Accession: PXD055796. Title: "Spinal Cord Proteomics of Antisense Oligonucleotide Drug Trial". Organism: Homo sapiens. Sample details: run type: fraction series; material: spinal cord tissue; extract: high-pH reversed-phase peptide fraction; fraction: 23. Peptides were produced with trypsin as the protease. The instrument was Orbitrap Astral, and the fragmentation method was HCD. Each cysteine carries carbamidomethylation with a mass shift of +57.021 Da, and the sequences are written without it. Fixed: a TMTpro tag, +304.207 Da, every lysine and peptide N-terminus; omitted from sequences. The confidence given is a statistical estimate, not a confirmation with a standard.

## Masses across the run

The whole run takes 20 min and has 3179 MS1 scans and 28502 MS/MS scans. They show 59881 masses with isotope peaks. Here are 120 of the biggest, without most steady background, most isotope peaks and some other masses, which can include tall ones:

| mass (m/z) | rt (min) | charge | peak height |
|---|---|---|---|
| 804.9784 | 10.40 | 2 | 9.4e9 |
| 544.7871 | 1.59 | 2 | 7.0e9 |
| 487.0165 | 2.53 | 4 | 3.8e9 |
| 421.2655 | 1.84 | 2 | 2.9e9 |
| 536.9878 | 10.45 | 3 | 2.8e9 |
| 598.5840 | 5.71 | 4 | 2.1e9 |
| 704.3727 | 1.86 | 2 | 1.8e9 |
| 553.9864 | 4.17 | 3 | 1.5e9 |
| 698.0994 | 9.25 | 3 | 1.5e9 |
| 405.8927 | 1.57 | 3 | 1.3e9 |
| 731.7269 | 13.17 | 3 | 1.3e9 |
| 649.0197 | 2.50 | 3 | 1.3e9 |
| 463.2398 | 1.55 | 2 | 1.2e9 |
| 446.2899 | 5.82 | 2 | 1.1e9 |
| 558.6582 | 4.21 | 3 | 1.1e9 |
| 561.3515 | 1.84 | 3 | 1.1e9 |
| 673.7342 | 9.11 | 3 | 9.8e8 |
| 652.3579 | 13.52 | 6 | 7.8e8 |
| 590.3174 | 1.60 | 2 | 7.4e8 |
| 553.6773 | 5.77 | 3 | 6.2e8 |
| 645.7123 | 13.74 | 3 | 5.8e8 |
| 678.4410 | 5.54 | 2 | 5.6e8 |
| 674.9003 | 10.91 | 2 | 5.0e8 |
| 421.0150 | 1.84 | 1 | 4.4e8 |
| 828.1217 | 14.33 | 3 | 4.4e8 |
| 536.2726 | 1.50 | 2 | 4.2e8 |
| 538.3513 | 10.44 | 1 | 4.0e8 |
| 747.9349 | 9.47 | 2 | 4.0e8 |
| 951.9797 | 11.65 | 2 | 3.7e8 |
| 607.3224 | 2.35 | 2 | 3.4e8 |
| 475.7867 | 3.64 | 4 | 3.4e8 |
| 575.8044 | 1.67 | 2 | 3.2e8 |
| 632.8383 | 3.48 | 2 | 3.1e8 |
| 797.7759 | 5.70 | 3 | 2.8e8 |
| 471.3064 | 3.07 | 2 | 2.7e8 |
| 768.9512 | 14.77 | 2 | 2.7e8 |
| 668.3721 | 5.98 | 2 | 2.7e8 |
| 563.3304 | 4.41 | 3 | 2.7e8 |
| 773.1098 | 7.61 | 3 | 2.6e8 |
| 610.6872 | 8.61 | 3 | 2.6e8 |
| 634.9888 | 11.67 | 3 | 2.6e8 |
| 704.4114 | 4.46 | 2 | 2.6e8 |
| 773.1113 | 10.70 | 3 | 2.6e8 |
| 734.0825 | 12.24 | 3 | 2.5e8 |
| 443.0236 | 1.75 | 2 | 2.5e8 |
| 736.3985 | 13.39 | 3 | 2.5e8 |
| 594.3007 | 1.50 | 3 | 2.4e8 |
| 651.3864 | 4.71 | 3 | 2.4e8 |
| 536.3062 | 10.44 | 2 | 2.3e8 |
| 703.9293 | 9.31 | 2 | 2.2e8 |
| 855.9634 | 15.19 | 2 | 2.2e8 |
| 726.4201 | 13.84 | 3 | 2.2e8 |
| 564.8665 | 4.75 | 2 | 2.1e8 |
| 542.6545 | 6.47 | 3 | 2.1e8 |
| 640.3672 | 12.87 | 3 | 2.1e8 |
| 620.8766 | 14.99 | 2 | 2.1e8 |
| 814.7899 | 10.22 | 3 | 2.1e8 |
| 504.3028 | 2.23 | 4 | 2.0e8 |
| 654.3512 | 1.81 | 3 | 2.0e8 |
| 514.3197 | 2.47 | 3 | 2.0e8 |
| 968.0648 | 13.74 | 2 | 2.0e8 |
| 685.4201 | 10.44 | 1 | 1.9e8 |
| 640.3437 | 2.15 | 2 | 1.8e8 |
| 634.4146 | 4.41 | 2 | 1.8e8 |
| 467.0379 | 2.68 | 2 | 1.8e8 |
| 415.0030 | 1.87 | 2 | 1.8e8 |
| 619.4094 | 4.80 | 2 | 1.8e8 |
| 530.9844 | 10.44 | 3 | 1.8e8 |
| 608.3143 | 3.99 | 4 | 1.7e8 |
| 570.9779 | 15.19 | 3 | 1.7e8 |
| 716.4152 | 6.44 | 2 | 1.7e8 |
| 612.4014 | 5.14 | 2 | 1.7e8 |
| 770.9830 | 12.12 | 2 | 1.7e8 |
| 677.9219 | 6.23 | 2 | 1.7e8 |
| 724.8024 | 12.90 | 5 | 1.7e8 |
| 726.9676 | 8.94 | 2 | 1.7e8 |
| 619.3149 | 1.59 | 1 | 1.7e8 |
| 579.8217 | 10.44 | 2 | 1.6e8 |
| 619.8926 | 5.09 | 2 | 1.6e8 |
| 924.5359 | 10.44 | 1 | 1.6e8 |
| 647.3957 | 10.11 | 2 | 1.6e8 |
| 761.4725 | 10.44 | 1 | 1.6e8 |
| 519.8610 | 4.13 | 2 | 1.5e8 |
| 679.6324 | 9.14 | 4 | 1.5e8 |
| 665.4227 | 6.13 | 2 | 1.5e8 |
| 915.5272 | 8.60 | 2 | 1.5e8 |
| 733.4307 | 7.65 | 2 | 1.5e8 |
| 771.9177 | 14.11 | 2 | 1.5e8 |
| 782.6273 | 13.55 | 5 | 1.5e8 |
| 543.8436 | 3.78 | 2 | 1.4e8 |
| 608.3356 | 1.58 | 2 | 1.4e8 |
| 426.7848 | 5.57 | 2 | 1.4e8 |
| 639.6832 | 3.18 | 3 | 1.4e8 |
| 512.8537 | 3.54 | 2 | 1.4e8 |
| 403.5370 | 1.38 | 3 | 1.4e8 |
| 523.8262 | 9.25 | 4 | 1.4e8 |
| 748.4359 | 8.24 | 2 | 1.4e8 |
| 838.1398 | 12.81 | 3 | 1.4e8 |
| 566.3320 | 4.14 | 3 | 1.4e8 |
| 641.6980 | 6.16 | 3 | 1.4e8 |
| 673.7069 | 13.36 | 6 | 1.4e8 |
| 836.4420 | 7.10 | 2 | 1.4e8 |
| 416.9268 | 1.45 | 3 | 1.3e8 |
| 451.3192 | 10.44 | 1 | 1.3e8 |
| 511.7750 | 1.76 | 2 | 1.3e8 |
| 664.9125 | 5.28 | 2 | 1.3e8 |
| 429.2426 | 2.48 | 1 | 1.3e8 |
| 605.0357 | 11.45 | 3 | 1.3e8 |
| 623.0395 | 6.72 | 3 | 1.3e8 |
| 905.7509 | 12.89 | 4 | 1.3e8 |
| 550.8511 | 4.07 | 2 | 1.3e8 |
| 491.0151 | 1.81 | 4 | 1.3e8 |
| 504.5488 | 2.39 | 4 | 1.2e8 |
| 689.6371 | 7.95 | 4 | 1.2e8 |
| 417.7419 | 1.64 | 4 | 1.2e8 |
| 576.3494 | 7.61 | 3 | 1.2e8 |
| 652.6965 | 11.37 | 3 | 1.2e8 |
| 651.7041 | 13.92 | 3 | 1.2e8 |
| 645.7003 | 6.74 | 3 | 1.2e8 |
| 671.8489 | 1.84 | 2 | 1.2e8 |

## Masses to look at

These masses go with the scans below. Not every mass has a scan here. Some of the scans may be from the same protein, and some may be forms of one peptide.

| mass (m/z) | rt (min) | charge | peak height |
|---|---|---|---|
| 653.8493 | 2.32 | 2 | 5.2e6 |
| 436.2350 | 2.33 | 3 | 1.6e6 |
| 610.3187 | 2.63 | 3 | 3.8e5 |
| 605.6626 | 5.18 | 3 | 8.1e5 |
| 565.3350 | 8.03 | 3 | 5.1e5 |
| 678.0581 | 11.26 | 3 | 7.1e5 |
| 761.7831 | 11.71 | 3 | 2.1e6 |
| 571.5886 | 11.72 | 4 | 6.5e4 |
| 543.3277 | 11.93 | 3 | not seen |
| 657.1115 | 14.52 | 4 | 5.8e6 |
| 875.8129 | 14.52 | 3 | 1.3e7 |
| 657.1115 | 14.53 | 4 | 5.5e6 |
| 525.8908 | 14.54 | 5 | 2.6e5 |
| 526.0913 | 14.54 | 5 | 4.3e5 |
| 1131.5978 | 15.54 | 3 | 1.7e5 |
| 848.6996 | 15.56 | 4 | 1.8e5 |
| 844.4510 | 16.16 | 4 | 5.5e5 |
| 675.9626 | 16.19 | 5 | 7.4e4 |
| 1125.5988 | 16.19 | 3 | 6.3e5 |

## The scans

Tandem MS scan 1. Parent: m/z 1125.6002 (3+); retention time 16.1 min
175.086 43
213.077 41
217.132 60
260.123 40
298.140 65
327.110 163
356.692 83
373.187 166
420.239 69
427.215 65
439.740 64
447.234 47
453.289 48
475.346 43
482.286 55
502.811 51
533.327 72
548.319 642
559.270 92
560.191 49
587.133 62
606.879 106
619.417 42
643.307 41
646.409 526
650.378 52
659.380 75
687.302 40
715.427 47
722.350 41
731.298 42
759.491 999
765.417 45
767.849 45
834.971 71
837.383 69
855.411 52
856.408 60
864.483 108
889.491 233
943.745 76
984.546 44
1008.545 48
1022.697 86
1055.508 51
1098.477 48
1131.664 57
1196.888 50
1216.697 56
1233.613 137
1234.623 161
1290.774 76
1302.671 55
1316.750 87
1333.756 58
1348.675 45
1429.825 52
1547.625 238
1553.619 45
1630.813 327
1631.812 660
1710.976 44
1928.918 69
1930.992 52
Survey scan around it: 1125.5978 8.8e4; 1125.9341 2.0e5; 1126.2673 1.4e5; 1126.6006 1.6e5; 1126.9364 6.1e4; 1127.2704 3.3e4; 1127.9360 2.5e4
Peak labels: 548.319 -> y4; 889.491 -> y7 +PMI; 1233.613 -> y10 +PSC; 1630.813 -> y14; 420.239 -> b1 +D; 533.327 -> b2 +I; 646.409 -> b3 +L; 759.491 -> b4 +L; 1131.664 -> b7 +PFQ; 1316.750 -> b9 +GQ; 1429.825 -> b10 +L; 1928.918 -> y17-NH3; 373.187 -> PFQ internal; 1234.623 -> y10 M+1
ID: DILLPFQGQLDSIPVSNPSCPMIPLYR (probable)
Source protein: Carboxypeptidase M (CPM, P14384)

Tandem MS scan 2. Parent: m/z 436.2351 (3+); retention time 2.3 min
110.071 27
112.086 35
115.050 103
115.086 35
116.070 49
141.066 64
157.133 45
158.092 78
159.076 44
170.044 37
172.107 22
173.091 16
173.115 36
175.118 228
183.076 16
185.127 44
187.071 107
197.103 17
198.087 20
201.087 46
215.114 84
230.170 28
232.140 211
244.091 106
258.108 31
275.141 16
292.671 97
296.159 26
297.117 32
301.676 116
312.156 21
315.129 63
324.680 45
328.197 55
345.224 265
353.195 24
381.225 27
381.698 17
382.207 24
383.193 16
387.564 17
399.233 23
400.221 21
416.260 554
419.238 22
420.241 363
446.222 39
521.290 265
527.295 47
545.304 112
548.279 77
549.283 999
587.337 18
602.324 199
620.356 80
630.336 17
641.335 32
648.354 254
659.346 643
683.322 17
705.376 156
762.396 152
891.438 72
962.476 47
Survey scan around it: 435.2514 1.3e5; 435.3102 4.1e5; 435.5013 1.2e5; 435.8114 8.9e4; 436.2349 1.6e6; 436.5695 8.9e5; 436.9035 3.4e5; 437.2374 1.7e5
Peak labels: 175.118 -> y1 +R; 232.140 -> y2 +G; 345.224 -> y3 +L; 173.115 -> y3²⁺; 416.260 -> y4 +A; 545.304 -> y5 +E; 602.324 -> y6 +G; 659.346 -> y7 +G; 420.241 -> b1 +D; 549.283 -> b2 +E; 648.354 -> b3 +V; 705.376 -> b4 +G; 762.396 -> b5 +G; 891.438 -> b6 +E; 962.476 -> b7 +A; 158.092 -> y1-NH3; 215.114 -> y2-NH3; 328.197 -> y3-NH3; 399.233 -> y4-NH3; 527.295 -> y5-H2O; 641.335 -> y7-H2O; 630.336 -> b3-H2O; 521.290 -> a2; 620.356 -> a3; 115.050 -> GG internal; 157.133 -> AL-CO internal; 159.076 -> GE-CO internal; 173.091 -> EA-CO internal; 183.076 -> EA-H2O internal; 185.127 -> AL internal; 187.071 -> GE internal; 201.087 -> EA internal; 244.091 -> GGE internal; 258.108 -> GEA internal; 315.129 -> GGEA internal; 112.086 -> imm. R-NH3
ID: DEVGGEALGR (secure)
Source protein: Hemoglobin subunit beta (HBB, P68871) (or a close relative)

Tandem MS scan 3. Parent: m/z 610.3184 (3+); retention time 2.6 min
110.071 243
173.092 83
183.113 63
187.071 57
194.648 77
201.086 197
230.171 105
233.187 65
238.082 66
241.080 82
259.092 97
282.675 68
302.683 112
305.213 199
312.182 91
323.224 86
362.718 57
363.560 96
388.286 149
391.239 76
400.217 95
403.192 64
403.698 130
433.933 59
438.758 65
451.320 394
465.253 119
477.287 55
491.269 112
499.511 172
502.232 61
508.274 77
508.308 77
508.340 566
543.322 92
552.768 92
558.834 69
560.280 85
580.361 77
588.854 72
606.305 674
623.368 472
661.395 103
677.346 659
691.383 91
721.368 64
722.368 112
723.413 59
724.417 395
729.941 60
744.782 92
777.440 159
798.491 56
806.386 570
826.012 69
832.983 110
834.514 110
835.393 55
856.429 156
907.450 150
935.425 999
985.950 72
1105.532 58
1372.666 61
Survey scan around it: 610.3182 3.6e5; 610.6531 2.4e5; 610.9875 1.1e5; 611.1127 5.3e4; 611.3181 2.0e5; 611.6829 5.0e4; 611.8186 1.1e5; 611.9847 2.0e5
Peak labels: 451.320 -> y1 +K; 508.340 -> y2 +G; 623.368 -> y3 +N[+0.9840]; 724.417 -> y4 +T; 606.305 -> b3 +DGE; 677.346 -> b4 +A; 806.386 -> b5 +E; 935.425 -> b6 +E; 1105.532 -> b8 +VA; 777.440 -> y5-H2O; 438.758 -> y6-H2O²⁺; 173.092 -> AT internal; 187.071 -> GE internal; 201.086 -> EA internal; 241.080 -> EE-H2O internal; 259.092 -> EE internal; 305.213 -> intact tag
ID: DGEAEEVATN[+0.9840]GK (probable)
Source protein: Protein-arginine deiminase type-2 (PADI2, Q9Y2J8)

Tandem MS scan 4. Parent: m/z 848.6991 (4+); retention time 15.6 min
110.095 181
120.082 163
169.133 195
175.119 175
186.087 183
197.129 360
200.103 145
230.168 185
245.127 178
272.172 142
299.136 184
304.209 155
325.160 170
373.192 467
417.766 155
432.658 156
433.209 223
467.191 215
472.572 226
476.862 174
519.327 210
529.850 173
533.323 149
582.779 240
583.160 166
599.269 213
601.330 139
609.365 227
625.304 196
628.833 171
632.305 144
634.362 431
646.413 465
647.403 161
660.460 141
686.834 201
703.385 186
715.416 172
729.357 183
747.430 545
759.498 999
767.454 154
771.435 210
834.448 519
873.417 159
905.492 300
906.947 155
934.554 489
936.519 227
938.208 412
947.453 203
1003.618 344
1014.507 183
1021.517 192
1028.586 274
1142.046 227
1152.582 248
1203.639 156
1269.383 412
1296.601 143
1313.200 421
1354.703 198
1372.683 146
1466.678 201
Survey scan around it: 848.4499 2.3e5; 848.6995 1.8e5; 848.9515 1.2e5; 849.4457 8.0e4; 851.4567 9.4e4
Peak labels: 175.119 -> y1 +R; 905.492 -> y7; 625.304 -> y10²⁺ +PSC; 533.323 -> b2 +DI; 646.413 -> b3 +L; 759.498 -> b4 +L; 1003.618 -> b6 +PF; 120.082 -> imm. F
ID: DILLPFQGQLDSIPVSNPSCPM[+15.9949]IPLYR isolated at M+1 (favoured)
Source protein: Carboxypeptidase M (CPM, P14384), if the peptide is right

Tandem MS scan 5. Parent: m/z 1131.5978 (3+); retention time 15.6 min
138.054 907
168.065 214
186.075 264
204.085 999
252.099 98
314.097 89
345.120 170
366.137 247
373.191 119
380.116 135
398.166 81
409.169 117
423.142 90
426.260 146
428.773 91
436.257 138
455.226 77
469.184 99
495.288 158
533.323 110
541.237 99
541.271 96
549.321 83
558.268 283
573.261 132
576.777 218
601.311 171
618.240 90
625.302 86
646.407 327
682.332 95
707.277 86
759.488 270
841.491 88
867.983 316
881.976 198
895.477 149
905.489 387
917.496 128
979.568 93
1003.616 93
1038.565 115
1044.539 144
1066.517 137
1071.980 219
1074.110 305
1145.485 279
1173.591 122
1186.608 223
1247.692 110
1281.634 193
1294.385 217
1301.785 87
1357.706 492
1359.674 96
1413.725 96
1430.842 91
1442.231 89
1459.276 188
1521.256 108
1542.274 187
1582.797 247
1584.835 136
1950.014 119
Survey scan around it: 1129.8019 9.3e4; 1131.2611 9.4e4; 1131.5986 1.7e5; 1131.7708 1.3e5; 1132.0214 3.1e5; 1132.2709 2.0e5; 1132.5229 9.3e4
Peak labels: 905.489 -> y7; 576.777 -> y9²⁺ +SC; 625.302 -> y10²⁺ +P; 682.332 -> y11²⁺ +N; 533.323 -> b2 +DI; 646.407 -> b3 +L; 759.488 -> b4 +L; 1003.616 -> b6 +PF; 841.491 -> y7-CH4SO; 1582.797 -> y14-CH4SO
ID: DILLPFQGQLDSIPVSNPSCPM[+15.9949]IPLYR isolated at M+2 (favoured); or DILLPFQGQLDSIPVSNPSCPMIP[+15.9949]LYR isolated at M+2 (outside chance); or DILLPFQGQLDSIPVSNPSCP[+15.9949]MIPLYR isolated at M+2 (outside chance)
These differ only in where the modification sits.
Source protein: Carboxypeptidase M (CPM, P14384)

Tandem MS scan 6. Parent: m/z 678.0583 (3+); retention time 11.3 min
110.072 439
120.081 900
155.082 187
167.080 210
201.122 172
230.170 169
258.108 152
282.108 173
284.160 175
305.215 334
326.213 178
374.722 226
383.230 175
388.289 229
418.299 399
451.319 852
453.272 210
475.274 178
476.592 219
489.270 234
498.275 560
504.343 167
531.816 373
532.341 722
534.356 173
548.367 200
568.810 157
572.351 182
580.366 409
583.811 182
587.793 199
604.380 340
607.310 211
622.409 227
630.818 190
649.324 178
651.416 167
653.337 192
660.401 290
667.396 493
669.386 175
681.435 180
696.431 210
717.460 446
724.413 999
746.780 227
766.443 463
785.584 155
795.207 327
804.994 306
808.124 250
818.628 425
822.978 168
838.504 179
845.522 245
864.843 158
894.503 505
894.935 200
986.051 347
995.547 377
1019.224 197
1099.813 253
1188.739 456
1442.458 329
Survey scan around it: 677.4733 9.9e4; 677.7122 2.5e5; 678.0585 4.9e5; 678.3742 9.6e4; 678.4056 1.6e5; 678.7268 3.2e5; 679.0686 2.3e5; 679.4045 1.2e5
Peak labels: 451.319 -> y1 +K; 580.366 -> y2 +Q[+0.9840]; 667.396 -> y3 +S; 724.413 -> y4 +G; 532.341 -> b2 +NL; 766.443 -> b4 +FS; 894.503 -> b5 +Q; 995.547 -> b6 +T; 504.343 -> a2; 651.416 -> a3; 120.081 -> imm. F; 305.215 -> intact tag
ID: NLFSQTLSLGSQ[+0.9840]K (secure)
Source protein: NAD-dependent protein deacetylase sirtuin-2 (SIRT2, Q8IXJ6)

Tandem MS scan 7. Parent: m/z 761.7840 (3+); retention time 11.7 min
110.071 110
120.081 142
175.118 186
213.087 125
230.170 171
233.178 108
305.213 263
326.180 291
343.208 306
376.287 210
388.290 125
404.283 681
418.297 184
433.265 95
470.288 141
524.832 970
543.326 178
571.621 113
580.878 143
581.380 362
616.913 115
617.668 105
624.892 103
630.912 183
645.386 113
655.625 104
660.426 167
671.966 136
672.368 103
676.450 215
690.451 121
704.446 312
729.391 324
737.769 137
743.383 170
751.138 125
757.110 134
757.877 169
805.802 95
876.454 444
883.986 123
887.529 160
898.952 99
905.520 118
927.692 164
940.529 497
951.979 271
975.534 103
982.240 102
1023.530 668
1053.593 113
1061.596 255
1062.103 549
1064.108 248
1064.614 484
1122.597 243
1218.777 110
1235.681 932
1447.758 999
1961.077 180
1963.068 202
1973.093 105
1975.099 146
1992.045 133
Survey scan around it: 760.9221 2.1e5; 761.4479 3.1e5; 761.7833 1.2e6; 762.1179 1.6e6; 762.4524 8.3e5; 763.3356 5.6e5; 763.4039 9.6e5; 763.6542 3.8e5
Peak labels: 175.118 -> y1 +R; 343.208 -> y3 +PA; 543.326 -> y5 +SL; 672.368 -> y6 +E; 729.391 -> y7 +G; 876.454 -> y8 +F; 1023.530 -> y9 +F; 1122.597 -> y10 +V; 1235.681 -> y11 +I; 1447.758 -> y13 +PD; 940.529 -> y14²⁺ +K; 404.283 -> b1 +V; 524.832 -> b4²⁺ +KPD; 581.380 -> b5²⁺ +I; 630.912 -> b6²⁺ +V; 704.446 -> b7²⁺ +F; 326.180 -> y3-NH3; 905.520 -> b11-H2O²⁺; 376.287 -> a1; 213.087 -> PD internal; 645.386 -> KPD internal; 120.081 -> imm. F; 305.213 -> intact tag
ID: VKPDIVFFGESLPAR (secure)
Source protein: NAD-dependent protein deacetylase sirtuin-2 (SIRT2, Q8IXJ6)

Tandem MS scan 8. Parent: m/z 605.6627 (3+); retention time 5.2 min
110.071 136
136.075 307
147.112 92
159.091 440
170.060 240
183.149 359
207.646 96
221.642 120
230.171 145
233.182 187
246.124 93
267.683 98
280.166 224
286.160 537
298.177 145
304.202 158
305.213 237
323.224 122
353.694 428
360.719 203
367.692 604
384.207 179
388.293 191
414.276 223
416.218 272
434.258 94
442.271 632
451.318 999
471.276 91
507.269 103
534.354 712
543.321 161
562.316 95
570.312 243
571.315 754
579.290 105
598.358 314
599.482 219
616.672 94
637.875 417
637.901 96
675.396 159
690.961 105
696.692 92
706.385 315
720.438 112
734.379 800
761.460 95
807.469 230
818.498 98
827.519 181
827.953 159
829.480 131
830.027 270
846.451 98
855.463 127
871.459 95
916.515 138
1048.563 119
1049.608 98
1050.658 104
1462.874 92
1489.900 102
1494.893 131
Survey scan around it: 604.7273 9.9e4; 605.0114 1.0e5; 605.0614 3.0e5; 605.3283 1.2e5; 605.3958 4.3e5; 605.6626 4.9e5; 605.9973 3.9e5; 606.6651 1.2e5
Peak labels: 451.318 -> y1 +K; 598.358 -> y2 +M[+15.9949]; 871.459 -> y4 +SW; 442.271 -> b1 +H; 221.642 -> b1²⁺; 571.315 -> b2 +E; 286.160 -> b2²⁺; 734.379 -> b3 +Y; 367.692 -> b3²⁺; 416.218 -> b4²⁺ +P; 534.354 -> y2-CH4SO; 720.438 -> y3-CH4SO; 384.207 -> y3-NH3²⁺; 807.469 -> y4-CH4SO; 507.269 -> b6-H2O²⁺; 414.276 -> a1; 543.321 -> a2; 706.385 -> a3; 280.166 -> PLS-H2O internal; 298.177 -> PLS internal; 110.071 -> imm. H; 136.075 -> imm. Y; 159.091 -> imm. W; 305.213 -> intact tag
ID: HEYPLSWM[+15.9949]K (secure)
Source protein: NAD-dependent protein deacetylase sirtuin-2 (SIRT2, Q8IXJ6)

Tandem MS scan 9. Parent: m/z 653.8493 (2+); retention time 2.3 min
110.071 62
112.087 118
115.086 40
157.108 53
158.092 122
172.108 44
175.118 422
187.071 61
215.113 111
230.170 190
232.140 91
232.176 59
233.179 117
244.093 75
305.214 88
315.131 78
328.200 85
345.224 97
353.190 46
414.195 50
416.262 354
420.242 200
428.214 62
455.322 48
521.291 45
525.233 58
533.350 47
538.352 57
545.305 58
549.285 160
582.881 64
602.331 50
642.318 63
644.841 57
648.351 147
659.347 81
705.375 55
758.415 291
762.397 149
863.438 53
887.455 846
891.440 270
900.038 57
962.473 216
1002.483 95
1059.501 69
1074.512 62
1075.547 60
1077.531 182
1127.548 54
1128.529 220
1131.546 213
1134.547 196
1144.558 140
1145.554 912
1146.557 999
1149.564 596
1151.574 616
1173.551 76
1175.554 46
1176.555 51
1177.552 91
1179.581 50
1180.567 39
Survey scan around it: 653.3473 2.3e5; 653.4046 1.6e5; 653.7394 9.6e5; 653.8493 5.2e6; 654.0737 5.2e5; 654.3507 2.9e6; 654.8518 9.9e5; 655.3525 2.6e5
The same neutral mass as scan 2, in a different charge state and at about the same time. Shared peaks include that scan's b7, y1, y2, y3, y4, y5, y6 and y7.
Peak labels: 175.118 -> y1 +R; 232.140 -> y2 +G; 345.224 -> y3 +L; 416.262 -> y4 +A; 545.305 -> y5 +E; 602.331 -> y6 +G; 659.347 -> y7 +G; 758.415 -> y8 +V; 887.455 -> y9 +E; 420.242 -> b1 +D; 549.285 -> b2 +E; 648.351 -> b3 +V; 705.375 -> b4 +G; 762.397 -> b5 +G; 891.440 -> b6 +E; 962.473 -> b7 +A; 1075.547 -> b8 +L; 157.108 -> y1-H2O; 158.092 -> y1-NH3; 215.113 -> y2-NH3; 328.200 -> y3-NH3; 642.318 -> y7-NH3; 521.291 -> a2; 863.438 -> a6; 644.841 -> precursor-H2O²⁺; 244.093 -> GGE internal; 315.131 -> GGEA internal; 112.087 -> imm. R-NH3; 305.214 -> intact tag
ID: DEVGGEALGR (secure)
Source protein: Hemoglobin subunit beta (HBB, P68871) (or a close relative)

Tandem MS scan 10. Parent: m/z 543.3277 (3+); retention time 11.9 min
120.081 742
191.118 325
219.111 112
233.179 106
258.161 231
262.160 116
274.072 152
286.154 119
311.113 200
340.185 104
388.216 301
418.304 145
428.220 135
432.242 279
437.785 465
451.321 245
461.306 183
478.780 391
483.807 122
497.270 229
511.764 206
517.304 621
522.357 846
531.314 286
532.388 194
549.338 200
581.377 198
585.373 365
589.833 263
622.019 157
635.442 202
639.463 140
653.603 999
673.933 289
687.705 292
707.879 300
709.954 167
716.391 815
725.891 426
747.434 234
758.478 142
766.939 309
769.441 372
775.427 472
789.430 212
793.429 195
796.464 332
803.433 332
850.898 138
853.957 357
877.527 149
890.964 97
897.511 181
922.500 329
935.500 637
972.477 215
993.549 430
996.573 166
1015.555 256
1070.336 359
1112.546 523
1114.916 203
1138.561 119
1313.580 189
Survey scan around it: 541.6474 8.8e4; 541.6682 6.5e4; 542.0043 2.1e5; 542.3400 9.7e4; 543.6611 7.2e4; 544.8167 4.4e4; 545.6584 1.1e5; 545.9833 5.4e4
Peak labels: 451.321 -> y1 +K; 522.357 -> y2 +A; 635.442 -> y3 +L; 549.338 -> y7²⁺; 531.314 -> b2 +PE; 775.427 -> b4 +PF; 922.500 -> b5 +F; 747.434 -> a4; 120.081 -> imm. F
ID: PEPFFALAK (secure)
Source protein: NAD-dependent protein deacetylase sirtuin-2 (SIRT2, Q8IXJ6)

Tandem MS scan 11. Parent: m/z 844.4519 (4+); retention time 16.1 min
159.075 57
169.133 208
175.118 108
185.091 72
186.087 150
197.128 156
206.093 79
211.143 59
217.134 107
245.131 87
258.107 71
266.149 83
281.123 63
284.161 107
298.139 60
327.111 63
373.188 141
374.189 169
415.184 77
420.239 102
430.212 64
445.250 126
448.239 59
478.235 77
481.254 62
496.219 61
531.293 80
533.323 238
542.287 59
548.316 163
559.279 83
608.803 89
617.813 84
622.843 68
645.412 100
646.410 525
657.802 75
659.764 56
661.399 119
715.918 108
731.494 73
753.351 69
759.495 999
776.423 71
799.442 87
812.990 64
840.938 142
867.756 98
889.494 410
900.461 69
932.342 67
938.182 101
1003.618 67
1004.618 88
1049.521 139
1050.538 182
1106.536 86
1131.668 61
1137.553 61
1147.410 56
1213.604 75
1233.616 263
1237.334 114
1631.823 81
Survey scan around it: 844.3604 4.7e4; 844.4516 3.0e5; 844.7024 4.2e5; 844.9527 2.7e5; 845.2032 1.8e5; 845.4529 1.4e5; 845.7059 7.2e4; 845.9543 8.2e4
Same neutral mass as scan 1, at another charge and at about the same time. The peaks in common include that scan's b1, b2, b3, b4, b7, y4, y7 and y10.
Peak labels: 175.118 -> y1 +R; 548.316 -> y4 +PLY; 661.399 -> y5 +I; 889.494 -> y7 +PM; 445.250 -> y7²⁺; 1049.521 -> y8 +C; 1233.616 -> y10 +PS; 420.239 -> b1 +D; 533.323 -> b2 +I; 646.410 -> b3 +L; 759.495 -> b4 +L; 1003.618 -> b6 +PF; 1131.668 -> b7 +Q; 531.293 -> y4-NH3; 266.149 -> y4-NH3²⁺; 731.494 -> a4; 169.133 -> PV-CO internal; 185.091 -> PS internal; 186.087 -> QG internal; 197.128 -> PV internal; 211.143 -> LP internal; 217.134 -> MI-CO internal; 245.131 -> MI internal; 284.161 -> PVS internal; 373.188 -> PFQ internal
ID: DILLPFQGQLDSIPVSNPSCPMIPLYR (probable)
Source protein: Carboxypeptidase M (CPM, P14384)

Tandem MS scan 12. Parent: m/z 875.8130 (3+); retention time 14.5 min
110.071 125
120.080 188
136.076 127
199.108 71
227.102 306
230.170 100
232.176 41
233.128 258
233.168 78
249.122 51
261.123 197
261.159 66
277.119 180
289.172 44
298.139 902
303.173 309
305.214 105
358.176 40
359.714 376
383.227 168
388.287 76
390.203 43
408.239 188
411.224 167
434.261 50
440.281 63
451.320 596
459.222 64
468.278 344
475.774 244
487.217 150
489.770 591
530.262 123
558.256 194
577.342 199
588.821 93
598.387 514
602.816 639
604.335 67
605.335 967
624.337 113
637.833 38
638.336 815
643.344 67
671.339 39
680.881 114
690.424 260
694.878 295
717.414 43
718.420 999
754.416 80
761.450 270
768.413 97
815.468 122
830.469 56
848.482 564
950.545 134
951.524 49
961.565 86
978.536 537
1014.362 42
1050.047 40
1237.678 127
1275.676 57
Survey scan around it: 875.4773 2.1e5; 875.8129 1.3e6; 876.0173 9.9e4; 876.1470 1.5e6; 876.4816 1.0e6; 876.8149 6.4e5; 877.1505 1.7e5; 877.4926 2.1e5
Peak labels: 451.320 -> y1 +K; 598.387 -> y2 +F; 761.450 -> y3 +Y; 848.482 -> y4 +S; 961.565 -> y5 +I; 1237.678 -> y7 +FE; 468.278 -> b1 +Y; 605.335 -> b2 +H; 303.173 -> b2²⁺; 718.420 -> b3 +L; 359.714 -> b3²⁺; 815.468 -> b4 +P; 408.239 -> b4²⁺; 978.536 -> b5 +Y; 489.770 -> b5²⁺; 602.816 -> b7²⁺ +PE; 1275.676 -> b8 +A; 638.336 -> b8²⁺; 694.878 -> b9²⁺ +I; 768.413 -> b10²⁺ +F; 830.469 -> y4-H2O; 440.281 -> a1; 577.342 -> a2; 690.424 -> a3; 950.545 -> a5; 199.108 -> PE-CO internal; 227.102 -> PE internal; 233.128 -> PY-CO internal; 249.122 -> FE-CO internal; 261.123 -> PY internal; 261.159 -> IF internal; 277.119 -> FE internal; 298.139 -> PEA internal; 358.176 -> PYP internal; 390.203 -> IFE internal; 411.224 -> PEAI internal; 487.217 -> PYPE internal; 558.256 -> PYPEA internal; 671.339 -> PYPEAI internal; 110.071 -> imm. H; 120.080 -> imm. F; 136.076 -> imm. Y; 305.214 -> intact tag
ID: YHLPYPEAIFEISYFK (secure)
Source protein: NAD-dependent protein deacetylase sirtuin-2 (SIRT2, Q8IXJ6)

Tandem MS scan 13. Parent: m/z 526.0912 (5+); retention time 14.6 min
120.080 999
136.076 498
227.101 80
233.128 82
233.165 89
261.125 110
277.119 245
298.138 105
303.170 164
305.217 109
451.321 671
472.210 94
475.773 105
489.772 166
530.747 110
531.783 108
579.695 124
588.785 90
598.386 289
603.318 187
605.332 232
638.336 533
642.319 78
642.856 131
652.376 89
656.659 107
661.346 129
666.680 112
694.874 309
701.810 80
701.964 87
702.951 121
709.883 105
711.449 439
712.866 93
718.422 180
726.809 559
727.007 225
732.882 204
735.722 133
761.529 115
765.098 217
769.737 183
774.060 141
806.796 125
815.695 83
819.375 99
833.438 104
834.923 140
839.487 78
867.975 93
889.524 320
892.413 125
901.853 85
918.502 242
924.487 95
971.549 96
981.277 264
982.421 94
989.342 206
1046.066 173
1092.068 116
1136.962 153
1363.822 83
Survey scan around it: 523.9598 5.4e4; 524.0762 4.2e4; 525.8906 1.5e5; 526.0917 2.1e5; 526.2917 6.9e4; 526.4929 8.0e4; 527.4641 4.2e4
Peak labels: 451.321 -> y1 +K; 598.386 -> y2 +F; 605.332 -> b2 +YH; 303.170 -> b2²⁺; 718.422 -> b3 +L; 489.772 -> b5²⁺ +PY; 638.336 -> b8²⁺ +PEA; 694.874 -> b9²⁺ +I; 298.138 -> PEA internal; 120.080 -> imm. F; 136.076 -> imm. Y
ID: YHLPYPEAIFEISYFK isolated at M+1 (probable)
Source protein: NAD-dependent protein deacetylase sirtuin-2 (SIRT2, Q8IXJ6)

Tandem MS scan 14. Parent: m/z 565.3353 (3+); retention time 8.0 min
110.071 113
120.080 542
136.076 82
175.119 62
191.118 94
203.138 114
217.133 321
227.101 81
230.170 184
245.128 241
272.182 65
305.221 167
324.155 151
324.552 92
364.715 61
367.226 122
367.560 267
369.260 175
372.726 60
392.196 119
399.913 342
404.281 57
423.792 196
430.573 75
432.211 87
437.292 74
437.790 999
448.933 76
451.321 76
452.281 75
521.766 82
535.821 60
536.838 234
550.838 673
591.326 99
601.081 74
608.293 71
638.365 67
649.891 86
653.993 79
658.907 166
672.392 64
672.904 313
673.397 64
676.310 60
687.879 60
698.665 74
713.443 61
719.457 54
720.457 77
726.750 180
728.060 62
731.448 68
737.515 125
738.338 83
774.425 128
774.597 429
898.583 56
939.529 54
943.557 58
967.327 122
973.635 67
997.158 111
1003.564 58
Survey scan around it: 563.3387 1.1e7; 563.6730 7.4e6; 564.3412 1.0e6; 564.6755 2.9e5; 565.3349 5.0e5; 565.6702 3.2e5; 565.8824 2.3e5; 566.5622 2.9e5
Peak labels: 203.138 -> y2 +AL; 737.515 -> b1 +K; 369.260 -> b1²⁺; 437.790 -> b2²⁺ +H; 550.838 -> b4²⁺ +PE; 672.904 -> b6²⁺ +PF; 324.155 -> PEP internal; 392.196 -> PFF internal; 110.071 -> imm. H; 120.080 -> imm. F
ID: KHPEPFFAL (probable)
Source protein: NAD-dependent protein deacetylase sirtuin-2 (SIRT2, Q8IXJ6)

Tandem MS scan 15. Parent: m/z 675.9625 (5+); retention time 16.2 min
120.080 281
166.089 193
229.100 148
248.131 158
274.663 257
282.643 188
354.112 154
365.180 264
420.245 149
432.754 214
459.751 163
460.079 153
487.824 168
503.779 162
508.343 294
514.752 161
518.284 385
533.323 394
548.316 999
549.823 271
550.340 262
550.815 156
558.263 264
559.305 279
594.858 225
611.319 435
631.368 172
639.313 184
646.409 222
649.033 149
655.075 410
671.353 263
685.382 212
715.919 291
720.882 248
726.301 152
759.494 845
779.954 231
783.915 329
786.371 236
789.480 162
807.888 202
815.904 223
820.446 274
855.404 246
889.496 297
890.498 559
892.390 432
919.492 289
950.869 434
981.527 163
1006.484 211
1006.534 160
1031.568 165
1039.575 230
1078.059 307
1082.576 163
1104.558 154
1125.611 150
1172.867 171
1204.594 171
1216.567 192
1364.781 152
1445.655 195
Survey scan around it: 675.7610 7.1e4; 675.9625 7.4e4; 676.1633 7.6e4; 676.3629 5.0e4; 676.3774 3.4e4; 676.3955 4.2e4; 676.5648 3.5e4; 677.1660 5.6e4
Peak labels: 548.316 -> y4; 274.663 -> y4²⁺; 889.496 -> y7 +PMI; 815.904 -> y14²⁺; 420.245 -> b1 +D; 533.323 -> b2 +I; 646.409 -> b3 +L; 759.494 -> b4 +L; 1216.567 -> y10-NH3; 558.263 -> PFQGQ internal; 671.353 -> PFQGQL internal; 120.080 -> imm. F; 890.498 -> y7 M+1
ID: DILLPFQGQLDSIPVSNPSCPMIPLYR isolated at M+1 (probable)
Source protein: Carboxypeptidase M (CPM, P14384)

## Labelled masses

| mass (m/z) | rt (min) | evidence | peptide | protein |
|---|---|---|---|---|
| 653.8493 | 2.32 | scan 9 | DEVGGEALGR | HBB (or a close relative) |
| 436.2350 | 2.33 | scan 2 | DEVGGEALGR | HBB (or a close relative) |
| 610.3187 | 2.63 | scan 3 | DGEAEEVATN[+0.9840]GK | PADI2 |
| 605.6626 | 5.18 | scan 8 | HEYPLSWM[+15.9949]K | SIRT2 |
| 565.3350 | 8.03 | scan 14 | KHPEPFFAL | SIRT2 |
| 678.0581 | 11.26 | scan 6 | NLFSQTLSLGSQ[+0.9840]K | SIRT2 |
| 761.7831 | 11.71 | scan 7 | VKPDIVFFGESLPAR | SIRT2 |
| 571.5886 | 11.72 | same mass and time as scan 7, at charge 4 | VKPDIVFFGESLPAR | SIRT2 |
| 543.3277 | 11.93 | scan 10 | PEPFFALAK | SIRT2 |
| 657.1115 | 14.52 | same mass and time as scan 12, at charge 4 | YHLPYPEAIFEISYFK | SIRT2 |
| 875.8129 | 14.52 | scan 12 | YHLPYPEAIFEISYFK | SIRT2 |
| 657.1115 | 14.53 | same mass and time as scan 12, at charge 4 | YHLPYPEAIFEISYFK | SIRT2 |
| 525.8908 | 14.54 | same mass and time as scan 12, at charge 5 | YHLPYPEAIFEISYFK | SIRT2 |
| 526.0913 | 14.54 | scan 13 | YHLPYPEAIFEISYFK isolated at M+1 | SIRT2 |
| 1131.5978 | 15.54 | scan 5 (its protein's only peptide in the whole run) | DILLPFQGQLDSIPVSNPSCPM[+15.9949]IPLYR isolated at M+2 (site uncertain) | CPM (rests on one peptide) |
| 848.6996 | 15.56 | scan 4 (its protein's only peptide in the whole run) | DILLPFQGQLDSIPVSNPSCPM[+15.9949]IPLYR isolated at M+1 (uncertain) | CPM, if the peptide is right (rests on one peptide) |
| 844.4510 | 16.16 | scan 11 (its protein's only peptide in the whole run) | DILLPFQGQLDSIPVSNPSCPMIPLYR | CPM (rests on one peptide) |
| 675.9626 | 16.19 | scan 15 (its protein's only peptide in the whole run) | DILLPFQGQLDSIPVSNPSCPMIPLYR isolated at M+1 | CPM (rests on one peptide) |
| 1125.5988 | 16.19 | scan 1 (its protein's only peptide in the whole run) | DILLPFQGQLDSIPVSNPSCPMIPLYR | CPM (rests on one peptide) |

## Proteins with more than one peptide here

- Scans 6, 7, 8, 10, 12, 13 and 14: 6 peptides of NAD-dependent protein deacetylase sirtuin-2 (SIRT2, Q8IXJ6). These scans cover residues 43-55, 110-136, 202-210 and 228-242 of its 389 residues.